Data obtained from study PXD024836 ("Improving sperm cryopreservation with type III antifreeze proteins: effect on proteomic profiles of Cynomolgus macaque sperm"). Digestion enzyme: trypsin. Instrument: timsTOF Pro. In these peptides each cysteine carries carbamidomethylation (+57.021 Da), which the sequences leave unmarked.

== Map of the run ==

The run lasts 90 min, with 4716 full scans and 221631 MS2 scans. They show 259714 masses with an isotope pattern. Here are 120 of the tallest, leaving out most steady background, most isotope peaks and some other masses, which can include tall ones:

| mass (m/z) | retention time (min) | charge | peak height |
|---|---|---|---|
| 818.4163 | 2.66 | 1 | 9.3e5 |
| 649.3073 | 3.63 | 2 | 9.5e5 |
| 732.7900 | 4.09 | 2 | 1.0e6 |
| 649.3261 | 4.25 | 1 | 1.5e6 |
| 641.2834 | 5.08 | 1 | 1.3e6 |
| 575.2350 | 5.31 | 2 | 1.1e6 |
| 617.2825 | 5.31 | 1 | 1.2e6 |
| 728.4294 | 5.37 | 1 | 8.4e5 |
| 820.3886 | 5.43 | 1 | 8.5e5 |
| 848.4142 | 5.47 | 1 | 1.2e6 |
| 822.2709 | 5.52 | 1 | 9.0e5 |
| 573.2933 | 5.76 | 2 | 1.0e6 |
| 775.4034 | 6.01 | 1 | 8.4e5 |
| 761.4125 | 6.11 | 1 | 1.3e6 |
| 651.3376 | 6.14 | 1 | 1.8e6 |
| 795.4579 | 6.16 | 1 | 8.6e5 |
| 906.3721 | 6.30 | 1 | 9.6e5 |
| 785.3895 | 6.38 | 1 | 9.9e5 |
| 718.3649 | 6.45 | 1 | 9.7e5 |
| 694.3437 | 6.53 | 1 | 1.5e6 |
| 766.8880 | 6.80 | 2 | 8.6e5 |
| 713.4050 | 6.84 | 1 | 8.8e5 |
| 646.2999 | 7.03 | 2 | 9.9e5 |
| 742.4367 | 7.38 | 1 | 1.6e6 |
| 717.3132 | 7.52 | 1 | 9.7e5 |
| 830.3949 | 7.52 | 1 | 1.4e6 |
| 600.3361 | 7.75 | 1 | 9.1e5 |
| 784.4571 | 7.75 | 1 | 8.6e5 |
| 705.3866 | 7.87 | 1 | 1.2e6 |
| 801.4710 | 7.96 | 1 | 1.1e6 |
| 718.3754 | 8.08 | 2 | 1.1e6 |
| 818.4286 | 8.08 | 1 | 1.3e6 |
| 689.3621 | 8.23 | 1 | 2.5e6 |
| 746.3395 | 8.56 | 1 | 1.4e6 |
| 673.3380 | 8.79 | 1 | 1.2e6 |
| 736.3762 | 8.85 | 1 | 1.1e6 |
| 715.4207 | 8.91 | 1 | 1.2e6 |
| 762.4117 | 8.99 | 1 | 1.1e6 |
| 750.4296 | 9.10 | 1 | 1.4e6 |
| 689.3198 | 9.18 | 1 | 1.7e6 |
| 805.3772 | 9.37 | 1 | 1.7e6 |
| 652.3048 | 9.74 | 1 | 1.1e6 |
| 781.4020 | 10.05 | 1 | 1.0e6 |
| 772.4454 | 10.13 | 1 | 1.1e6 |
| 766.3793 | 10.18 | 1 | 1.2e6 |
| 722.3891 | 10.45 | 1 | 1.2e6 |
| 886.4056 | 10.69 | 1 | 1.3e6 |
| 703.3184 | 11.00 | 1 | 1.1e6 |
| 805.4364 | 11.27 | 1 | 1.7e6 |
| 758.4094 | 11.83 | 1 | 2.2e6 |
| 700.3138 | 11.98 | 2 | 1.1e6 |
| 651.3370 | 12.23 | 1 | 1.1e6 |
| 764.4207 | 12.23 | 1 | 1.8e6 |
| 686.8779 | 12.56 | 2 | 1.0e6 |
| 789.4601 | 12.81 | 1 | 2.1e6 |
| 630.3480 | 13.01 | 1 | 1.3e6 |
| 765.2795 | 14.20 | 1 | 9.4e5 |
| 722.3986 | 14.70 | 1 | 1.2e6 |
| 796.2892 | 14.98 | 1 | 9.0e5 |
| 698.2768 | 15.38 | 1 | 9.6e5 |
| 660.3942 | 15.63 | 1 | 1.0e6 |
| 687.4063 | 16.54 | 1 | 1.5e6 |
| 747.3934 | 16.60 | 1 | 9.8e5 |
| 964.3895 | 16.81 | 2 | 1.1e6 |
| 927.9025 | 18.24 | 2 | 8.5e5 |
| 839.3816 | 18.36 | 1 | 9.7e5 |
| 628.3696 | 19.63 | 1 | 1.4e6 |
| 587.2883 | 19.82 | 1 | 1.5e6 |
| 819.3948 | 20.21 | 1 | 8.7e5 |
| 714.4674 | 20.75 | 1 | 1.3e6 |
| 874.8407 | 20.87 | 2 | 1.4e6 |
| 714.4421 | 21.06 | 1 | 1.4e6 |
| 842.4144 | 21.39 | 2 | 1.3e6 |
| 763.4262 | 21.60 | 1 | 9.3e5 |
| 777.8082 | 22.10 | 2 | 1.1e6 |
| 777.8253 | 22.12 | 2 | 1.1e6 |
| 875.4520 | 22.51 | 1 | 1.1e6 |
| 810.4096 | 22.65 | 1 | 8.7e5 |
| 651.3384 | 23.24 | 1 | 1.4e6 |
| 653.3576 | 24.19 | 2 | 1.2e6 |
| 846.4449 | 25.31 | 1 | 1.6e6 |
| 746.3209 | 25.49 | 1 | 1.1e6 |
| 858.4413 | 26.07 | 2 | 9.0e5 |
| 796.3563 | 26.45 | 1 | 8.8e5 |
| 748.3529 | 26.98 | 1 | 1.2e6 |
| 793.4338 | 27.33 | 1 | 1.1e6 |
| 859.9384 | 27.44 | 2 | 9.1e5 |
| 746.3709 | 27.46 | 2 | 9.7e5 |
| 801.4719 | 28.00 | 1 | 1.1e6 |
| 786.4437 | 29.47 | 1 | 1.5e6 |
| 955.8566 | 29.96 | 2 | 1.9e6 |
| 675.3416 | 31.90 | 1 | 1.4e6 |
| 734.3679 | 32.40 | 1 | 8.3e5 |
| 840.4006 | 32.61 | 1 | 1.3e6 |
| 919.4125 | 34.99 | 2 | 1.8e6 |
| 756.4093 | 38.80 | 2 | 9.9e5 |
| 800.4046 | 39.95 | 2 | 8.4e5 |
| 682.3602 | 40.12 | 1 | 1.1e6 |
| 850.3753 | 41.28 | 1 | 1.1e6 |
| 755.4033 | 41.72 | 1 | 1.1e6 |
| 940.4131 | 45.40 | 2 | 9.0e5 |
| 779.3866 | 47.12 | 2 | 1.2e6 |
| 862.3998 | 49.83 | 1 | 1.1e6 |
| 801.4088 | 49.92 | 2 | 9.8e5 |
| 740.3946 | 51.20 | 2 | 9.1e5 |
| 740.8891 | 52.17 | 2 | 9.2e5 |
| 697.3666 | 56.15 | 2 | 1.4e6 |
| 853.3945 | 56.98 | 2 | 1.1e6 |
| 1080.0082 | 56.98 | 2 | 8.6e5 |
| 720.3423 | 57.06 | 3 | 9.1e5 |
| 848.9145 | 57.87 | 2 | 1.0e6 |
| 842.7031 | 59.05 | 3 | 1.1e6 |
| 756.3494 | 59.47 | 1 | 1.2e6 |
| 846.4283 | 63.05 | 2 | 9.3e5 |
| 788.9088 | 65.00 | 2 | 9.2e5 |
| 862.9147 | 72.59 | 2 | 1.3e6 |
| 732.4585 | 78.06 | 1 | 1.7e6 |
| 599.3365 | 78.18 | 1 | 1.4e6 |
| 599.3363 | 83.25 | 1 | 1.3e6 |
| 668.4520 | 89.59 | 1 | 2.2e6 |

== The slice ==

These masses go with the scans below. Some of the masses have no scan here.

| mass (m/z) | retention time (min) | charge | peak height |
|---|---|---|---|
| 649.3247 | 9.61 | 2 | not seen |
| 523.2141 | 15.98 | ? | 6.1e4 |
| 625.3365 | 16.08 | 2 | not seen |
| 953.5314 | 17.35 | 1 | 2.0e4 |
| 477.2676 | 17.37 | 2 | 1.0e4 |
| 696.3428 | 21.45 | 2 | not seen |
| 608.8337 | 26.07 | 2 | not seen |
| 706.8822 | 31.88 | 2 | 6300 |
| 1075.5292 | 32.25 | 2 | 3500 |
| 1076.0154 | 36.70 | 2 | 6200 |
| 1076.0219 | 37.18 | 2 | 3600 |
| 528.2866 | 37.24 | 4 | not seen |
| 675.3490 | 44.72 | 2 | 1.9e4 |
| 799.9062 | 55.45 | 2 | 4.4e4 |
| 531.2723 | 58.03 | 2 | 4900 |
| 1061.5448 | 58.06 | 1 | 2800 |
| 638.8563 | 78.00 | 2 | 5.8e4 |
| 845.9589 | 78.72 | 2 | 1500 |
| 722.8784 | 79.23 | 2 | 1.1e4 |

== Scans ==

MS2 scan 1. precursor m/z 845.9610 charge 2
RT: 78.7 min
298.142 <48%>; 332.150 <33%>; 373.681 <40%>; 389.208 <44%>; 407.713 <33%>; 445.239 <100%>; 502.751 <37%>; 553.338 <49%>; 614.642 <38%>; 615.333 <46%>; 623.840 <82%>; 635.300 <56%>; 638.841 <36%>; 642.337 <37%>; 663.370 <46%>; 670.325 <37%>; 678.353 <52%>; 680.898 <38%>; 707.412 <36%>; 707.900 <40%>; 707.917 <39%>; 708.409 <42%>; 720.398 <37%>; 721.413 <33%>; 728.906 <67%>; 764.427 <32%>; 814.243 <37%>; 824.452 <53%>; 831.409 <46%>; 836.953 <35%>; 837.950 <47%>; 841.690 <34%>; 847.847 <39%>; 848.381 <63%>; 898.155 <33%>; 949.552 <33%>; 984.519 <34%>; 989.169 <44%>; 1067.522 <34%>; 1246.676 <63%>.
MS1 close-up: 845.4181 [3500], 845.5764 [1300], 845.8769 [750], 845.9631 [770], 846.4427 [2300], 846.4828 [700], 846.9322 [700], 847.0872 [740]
Marked peaks: 553.34 y4, 949.55 y7, 1246.68 y10, 623.84 y10²⁺, 728.91 y12²⁺, 764.43 y13²⁺, 332.15 b3, 445.24 b4, 615.33 y10-NH3²⁺, 720.40 y12-NH3²⁺, 836.95 precursor-H2O²⁺
Best candidate: YAPLPEAPWIHK[+43.0058]LL, 0.40

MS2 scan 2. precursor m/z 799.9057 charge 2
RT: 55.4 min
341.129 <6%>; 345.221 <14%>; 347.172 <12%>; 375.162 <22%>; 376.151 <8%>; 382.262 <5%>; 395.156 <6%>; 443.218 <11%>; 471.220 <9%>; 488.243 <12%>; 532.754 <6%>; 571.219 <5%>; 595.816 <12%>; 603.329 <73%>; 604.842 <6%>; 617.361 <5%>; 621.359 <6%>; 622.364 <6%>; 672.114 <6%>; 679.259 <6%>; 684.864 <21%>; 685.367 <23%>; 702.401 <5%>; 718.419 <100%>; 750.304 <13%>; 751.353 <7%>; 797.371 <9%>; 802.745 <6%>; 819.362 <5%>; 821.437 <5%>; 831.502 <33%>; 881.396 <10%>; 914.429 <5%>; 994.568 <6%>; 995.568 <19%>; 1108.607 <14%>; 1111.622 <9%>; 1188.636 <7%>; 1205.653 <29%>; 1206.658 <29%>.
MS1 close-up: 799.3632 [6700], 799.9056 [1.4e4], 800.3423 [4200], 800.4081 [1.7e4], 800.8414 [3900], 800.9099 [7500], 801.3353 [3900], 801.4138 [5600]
Marked peaks: 345.22 y3, 718.42 y6, 831.50 y7, 994.57 y8, 1108.61 y9, 1205.65 y10, 603.33 y10²⁺, 684.86 y11²⁺, 881.40 b7, 1188.64 y10-NH3, 376.15 b3-H2O, 750.30 b6-H2O, 375.16 int YPN, 488.24 int PNYL, 685.37 y11²⁺ iso1, 1206.66 y10 iso1
Best candidate: ETYPNYLPLYVAR, 0.99

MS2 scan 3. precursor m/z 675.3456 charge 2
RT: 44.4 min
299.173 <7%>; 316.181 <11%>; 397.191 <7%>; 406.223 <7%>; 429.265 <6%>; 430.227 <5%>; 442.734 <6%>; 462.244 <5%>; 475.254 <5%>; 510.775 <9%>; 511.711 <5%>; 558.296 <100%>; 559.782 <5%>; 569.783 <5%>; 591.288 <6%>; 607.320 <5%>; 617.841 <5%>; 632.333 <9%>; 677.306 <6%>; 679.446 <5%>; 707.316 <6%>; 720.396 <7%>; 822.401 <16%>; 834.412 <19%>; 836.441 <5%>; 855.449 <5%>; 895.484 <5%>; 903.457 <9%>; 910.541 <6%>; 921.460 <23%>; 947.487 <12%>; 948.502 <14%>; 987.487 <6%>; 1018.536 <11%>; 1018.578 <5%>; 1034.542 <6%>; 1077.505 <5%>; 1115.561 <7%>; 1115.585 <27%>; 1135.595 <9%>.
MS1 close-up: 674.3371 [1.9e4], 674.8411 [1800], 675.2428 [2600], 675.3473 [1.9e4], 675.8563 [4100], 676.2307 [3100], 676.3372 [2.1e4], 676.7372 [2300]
Marked peaks: 462.24 y4, 591.29 y5, 834.41 y7, 947.49 y8, 1018.54 y9, 1115.59 y10, 558.30 y10²⁺
Best candidate: SFPAIDKETVDK, 0.90

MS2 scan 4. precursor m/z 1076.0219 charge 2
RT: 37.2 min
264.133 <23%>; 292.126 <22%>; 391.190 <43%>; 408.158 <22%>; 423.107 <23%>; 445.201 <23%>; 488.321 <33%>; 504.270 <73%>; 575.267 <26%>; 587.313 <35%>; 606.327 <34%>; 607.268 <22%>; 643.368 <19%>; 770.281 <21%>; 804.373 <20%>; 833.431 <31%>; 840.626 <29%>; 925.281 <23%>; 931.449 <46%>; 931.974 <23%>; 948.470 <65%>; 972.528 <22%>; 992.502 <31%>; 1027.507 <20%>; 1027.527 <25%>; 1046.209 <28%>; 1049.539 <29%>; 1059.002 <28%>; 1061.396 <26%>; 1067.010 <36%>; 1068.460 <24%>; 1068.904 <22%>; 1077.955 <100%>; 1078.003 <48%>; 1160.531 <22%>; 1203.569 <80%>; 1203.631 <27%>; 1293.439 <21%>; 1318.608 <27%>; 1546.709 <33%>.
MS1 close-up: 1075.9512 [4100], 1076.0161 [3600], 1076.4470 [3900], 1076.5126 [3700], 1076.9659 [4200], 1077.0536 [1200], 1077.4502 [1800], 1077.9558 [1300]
Marked peaks: 488.32 y4, 833.43 y7, 1203.57 y11, 1546.71 y14, 292.13 b2, 391.19 b3, 504.27 b4, 948.47 b8, 1160.53 b10, 1318.61 b12, 587.31 b5-H2O, 931.45 b8-NH3, 1027.53 b9-H2O, 264.13 a2, 1067.01 precursor-H2O²⁺, 445.20 int TTQN
Best candidate: QYVLTTQNPN[+0.9840]GTESEITVR, 0.50

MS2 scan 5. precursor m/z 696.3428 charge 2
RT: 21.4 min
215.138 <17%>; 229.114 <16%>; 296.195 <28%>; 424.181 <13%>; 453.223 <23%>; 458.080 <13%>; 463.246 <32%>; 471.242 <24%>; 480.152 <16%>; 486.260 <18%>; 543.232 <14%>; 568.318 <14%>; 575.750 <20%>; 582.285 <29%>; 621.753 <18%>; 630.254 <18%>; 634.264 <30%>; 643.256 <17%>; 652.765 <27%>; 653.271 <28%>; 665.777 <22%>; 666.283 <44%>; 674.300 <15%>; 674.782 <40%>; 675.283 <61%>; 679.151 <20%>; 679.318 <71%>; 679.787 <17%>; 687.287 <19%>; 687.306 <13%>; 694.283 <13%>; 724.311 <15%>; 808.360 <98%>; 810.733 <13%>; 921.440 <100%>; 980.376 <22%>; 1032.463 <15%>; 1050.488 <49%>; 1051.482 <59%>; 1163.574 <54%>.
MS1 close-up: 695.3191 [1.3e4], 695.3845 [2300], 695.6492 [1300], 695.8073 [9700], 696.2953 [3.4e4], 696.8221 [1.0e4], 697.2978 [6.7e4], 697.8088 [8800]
Marked peaks: 463.25 y4, 679.32 y6, 808.36 y7, 921.44 y8, 1050.49 y9, 1163.57 y10, 582.29 y10²⁺, 229.11 b2, 471.24 b4, 1032.46 y9-H2O, 453.22 b4-H2O, 1051.48 y9 iso1
Best candidate: EVIELESETTNK, 0.99

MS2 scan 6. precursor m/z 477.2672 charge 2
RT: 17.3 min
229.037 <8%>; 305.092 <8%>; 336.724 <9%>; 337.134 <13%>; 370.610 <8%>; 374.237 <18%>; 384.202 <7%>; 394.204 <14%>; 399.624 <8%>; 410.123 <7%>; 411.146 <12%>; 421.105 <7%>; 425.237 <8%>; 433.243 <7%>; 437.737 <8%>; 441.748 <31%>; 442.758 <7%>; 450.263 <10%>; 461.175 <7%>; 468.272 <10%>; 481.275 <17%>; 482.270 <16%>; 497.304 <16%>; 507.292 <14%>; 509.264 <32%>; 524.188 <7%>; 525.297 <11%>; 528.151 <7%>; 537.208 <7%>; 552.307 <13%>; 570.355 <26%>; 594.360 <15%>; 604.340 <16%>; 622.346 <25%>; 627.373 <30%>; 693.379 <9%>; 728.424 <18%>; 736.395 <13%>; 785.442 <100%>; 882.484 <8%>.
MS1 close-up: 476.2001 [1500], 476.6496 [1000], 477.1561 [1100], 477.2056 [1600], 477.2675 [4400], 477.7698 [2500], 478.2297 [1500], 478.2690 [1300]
Marked peaks: 374.24 y3, 570.36 y5, 627.37 y6, 728.42 y7, 785.44 y8, 882.48 y9, 441.75 y9²⁺, 693.38 b8, 433.24 y9-NH3²⁺, 468.27 precursor-H2O²⁺, 509.26 int PGTGPV
Best candidate: APGTGPVINK, 0.99

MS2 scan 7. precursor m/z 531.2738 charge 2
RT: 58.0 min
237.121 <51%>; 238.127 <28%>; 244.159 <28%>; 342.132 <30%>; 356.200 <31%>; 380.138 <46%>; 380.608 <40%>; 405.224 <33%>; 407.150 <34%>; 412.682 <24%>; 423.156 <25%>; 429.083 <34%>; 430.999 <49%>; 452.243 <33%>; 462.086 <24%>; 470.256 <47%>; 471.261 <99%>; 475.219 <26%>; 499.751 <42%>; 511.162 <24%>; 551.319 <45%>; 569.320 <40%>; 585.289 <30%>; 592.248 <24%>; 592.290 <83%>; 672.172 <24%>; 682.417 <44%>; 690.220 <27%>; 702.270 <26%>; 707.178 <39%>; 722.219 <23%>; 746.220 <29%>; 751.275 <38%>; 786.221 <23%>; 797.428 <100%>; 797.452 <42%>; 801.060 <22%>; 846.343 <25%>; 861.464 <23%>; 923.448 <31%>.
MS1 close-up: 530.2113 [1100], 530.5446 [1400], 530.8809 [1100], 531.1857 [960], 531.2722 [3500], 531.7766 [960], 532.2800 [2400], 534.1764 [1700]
Marked peaks: 244.16 y2, 470.26 y4, 569.32 y5, 682.42 y6, 797.45 y7, 380.14 b3, 592.29 b5, 452.24 y4-H2O, 551.32 y5-H2O, 475.22 b4-H2O, 237.12 a2
Best candidate: TYDLVPEPK, 0.99

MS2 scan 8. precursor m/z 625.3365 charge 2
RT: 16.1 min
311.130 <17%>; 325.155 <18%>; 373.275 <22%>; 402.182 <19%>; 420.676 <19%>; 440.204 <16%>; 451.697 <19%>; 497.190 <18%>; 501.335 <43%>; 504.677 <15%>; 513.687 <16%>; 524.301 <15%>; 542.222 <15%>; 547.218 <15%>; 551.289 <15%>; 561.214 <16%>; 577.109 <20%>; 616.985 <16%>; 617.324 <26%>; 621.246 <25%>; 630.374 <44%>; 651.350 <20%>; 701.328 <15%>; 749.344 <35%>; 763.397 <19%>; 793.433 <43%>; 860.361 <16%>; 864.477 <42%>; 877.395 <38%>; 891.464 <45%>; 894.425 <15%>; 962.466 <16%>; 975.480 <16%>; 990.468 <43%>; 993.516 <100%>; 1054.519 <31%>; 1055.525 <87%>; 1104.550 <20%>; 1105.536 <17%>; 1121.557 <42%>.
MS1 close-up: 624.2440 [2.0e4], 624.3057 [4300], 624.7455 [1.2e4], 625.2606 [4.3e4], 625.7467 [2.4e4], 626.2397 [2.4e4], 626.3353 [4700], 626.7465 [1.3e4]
Marked peaks: 373.28 y3, 501.34 y4, 630.37 y5, 793.43 y6, 864.48 y7, 993.52 y8, 1121.56 y9, 749.34 b6, 877.40 b7, 990.47 b8, 1104.55 y9-NH3, 440.20 b4-NH3, 860.36 b7-NH3
Best candidate: KQEAYEQLLK, 0.99

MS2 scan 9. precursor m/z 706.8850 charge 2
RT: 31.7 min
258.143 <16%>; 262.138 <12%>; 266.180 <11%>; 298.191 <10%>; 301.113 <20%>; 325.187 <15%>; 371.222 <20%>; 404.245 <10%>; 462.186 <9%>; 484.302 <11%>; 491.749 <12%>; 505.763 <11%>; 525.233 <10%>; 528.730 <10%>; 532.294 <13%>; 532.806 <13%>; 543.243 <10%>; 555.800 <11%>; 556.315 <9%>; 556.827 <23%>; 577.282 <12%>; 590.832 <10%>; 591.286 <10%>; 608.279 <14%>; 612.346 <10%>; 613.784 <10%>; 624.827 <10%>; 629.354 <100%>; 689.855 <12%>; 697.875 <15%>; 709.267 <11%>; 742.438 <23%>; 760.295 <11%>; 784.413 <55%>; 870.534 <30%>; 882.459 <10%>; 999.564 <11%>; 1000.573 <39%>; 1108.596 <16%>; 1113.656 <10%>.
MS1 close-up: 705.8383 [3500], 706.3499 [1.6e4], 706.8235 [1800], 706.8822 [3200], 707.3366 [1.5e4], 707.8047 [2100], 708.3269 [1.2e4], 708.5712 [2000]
Marked peaks: 404.25 y4, 532.29 y5, 629.35 y6, 742.44 y7, 870.53 y8, 999.56 y9, 556.83 y10²⁺, 301.11 b3, 543.24 b5, 784.41 b7, 1108.60 b10, 612.35 y11-NH3²⁺, 525.23 b5-H2O, 624.83 b12-H2O²⁺, 697.88 precursor-H2O²⁺, 258.14 int EK, 325.19 int PQV, 371.22 int LEK
Best candidate: DGQLEKLPQVSAK, 0.99

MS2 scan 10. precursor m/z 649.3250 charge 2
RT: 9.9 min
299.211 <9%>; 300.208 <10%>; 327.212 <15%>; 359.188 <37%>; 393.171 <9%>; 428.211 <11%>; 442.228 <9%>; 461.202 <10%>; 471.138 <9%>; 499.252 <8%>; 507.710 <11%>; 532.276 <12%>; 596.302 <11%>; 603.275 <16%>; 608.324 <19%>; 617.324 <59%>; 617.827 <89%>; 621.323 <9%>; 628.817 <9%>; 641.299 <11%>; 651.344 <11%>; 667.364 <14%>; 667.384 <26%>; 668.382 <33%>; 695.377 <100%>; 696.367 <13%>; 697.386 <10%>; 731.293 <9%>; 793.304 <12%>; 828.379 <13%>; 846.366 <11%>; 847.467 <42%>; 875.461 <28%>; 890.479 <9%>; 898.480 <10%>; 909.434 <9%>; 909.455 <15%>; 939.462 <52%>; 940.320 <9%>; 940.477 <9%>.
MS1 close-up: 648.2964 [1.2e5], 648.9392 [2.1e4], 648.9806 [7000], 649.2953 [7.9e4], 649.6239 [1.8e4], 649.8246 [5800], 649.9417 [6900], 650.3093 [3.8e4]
Marked peaks: 359.19 y3, 603.28 y5, 327.21 b3, 695.38 b7, 939.46 b9, 442.23 y4-CH4SO, 875.46 b9-CH4SO, 667.38 a7, 617.32 precursor-CH4SO²⁺, 617.83 precursor-CH4SO²⁺ iso1
Best candidate: LGRPDGVPM[+15.9949]PDK, 0.45

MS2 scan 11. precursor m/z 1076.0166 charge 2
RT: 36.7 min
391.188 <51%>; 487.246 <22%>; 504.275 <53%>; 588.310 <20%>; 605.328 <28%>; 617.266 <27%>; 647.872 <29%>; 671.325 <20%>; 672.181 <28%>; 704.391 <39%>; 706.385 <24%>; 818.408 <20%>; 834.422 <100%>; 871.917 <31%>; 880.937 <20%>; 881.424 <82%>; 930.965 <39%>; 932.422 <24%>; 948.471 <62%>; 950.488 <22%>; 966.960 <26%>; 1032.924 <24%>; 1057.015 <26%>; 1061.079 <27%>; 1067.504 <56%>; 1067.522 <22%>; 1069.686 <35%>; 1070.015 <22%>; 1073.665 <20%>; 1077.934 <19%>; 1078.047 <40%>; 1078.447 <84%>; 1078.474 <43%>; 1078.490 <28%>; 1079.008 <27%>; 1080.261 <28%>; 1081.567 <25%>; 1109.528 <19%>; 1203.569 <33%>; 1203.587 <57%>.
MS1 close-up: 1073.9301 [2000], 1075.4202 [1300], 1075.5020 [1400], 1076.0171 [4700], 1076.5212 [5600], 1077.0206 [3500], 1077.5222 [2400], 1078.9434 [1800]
Marked peaks: 704.39 y6, 1203.59 y11, 880.94 y16²⁺, 504.28 b4, 605.33 b5, 706.39 b6, 834.42 b7, 948.47 b8, 871.92 y16-H2O²⁺, 487.25 b4-NH3, 588.31 b5-NH3, 1067.52 precursor-NH3²⁺
Best candidate: QYVLTTQNPN[+0.9840]GTESEITVR, 0.40

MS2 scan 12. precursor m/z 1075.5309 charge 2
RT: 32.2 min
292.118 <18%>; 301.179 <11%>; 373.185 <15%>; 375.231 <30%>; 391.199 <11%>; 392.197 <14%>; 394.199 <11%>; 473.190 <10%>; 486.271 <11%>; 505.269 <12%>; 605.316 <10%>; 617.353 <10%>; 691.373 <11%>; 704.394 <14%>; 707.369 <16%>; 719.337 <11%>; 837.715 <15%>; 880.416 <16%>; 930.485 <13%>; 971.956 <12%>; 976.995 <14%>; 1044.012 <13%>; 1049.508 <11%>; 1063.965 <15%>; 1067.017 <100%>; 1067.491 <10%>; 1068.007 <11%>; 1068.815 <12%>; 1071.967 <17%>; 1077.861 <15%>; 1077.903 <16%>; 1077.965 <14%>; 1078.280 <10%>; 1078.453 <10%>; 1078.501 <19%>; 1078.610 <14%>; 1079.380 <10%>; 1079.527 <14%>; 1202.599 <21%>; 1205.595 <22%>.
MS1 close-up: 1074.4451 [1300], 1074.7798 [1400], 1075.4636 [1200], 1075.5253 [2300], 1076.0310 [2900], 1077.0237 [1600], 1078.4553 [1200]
Marked peaks: 375.23 y3, 617.35 y5, 704.39 y6, 1202.60 y11, 391.20 b3, 373.19 b3-H2O, 486.27 b4-H2O, 930.49 b8-H2O, 1067.02 precursor-NH3²⁺
Best candidate: QYVLTTQNPNGTESEITVR, 0.90

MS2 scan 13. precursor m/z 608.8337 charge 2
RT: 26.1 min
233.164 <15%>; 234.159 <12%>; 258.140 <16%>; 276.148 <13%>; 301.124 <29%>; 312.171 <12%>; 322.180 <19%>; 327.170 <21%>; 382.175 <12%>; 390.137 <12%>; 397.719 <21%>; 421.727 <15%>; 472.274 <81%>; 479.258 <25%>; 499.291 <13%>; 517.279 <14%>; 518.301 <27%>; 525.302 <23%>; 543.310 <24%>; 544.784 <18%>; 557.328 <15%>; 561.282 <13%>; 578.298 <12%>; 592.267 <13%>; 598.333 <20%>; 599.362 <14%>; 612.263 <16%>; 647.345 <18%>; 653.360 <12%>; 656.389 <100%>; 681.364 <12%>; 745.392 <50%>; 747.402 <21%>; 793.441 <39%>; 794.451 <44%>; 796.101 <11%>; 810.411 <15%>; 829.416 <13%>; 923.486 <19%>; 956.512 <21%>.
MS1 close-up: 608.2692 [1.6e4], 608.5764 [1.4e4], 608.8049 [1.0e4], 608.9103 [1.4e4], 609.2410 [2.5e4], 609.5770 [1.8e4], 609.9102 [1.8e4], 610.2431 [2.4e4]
Marked peaks: 276.15 y2, 472.27 y4, 543.31 y5, 656.39 y6, 793.44 y7, 956.51 y8, 561.28 b4, 745.39 b6, 421.73 b7²⁺, 258.14 y2-H2O, 525.30 y5-H2O, 923.49 b8-H2O, 233.16 a2, 301.12 int YH
Best candidate: FIYHLAPVEK, 0.99

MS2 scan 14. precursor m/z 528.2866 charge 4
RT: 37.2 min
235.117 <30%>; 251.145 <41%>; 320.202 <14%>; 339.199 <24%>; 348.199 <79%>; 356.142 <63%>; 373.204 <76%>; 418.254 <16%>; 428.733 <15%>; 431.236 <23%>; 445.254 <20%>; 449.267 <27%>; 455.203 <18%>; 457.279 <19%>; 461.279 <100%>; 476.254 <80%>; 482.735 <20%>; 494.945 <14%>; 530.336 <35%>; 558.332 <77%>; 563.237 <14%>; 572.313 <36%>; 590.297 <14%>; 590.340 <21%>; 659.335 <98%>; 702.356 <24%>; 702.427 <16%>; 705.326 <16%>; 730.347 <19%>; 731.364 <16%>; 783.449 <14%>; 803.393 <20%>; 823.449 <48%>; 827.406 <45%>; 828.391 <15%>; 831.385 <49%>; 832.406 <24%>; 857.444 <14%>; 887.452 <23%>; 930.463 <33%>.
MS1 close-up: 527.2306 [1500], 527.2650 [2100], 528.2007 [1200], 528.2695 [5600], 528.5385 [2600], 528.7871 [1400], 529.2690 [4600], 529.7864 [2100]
Marked peaks: 373.20 y3, 730.35 y6, 827.41 y7, 482.74 y8²⁺, 251.15 b2, 348.20 b3, 461.28 b4, 558.33 b5, 320.20 a3, 530.34 a5, 339.20 int IPQ, 356.14 int PEE, 445.25 int PIPH, 476.25 int HIPQ
Best candidate: HIPIPHIPQIHPEEVPEK, 0.90

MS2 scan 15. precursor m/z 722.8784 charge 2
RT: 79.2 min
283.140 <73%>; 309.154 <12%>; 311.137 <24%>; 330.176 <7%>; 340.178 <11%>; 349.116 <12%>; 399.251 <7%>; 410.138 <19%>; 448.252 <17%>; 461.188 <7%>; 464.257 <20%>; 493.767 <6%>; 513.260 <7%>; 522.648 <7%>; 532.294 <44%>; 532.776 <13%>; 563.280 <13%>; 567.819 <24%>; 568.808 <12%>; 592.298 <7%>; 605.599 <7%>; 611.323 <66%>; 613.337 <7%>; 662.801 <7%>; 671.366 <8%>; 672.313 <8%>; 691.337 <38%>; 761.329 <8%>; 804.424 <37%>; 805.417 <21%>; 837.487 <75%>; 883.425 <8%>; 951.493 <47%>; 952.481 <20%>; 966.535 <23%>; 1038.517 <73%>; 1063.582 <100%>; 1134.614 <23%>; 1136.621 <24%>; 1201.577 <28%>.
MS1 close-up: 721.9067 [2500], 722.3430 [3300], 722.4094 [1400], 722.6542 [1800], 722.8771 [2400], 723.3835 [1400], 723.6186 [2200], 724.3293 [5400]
Marked peaks: 464.26 y4, 611.32 y5, 837.49 y7, 966.54 y8, 1063.58 y9, 532.29 y9²⁺, 1134.61 y10, 567.82 y10²⁺, 311.14 b2, 283.14 a2
Best candidate: FYAPELLFFAAR, 0.99

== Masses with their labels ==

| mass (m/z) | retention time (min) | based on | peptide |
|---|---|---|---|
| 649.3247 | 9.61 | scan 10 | LGRPDGVPM[+15.9949]PDK (only a guess) |
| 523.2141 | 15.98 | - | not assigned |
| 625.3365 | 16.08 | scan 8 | KQEAYEQLLK |
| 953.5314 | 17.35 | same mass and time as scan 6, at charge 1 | APGTGPVINK |
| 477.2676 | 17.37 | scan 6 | APGTGPVINK |
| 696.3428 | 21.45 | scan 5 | EVIELESETTNK |
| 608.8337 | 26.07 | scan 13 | FIYHLAPVEK |
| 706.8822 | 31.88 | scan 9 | DGQLEKLPQVSAK |
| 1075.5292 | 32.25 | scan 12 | QYVLTTQNPNGTESEITVR |
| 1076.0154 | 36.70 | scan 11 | QYVLTTQNPN[+0.9840]GTESEITVR (only a guess) |
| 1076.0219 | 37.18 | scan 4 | QYVLTTQNPN[+0.9840]GTESEITVR (uncertain) |
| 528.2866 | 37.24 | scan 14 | HIPIPHIPQIHPEEVPEK |
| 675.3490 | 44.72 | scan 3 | SFPAIDKETVDK |
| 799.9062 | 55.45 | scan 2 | ETYPNYLPLYVAR |
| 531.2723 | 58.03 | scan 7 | TYDLVPEPK |
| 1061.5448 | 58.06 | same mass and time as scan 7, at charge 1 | TYDLVPEPK |
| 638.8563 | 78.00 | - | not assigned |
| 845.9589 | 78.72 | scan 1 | YAPLPEAPWIHK[+43.0058]LL (only a guess) |
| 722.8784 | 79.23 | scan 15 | FYAPELLFFAAR |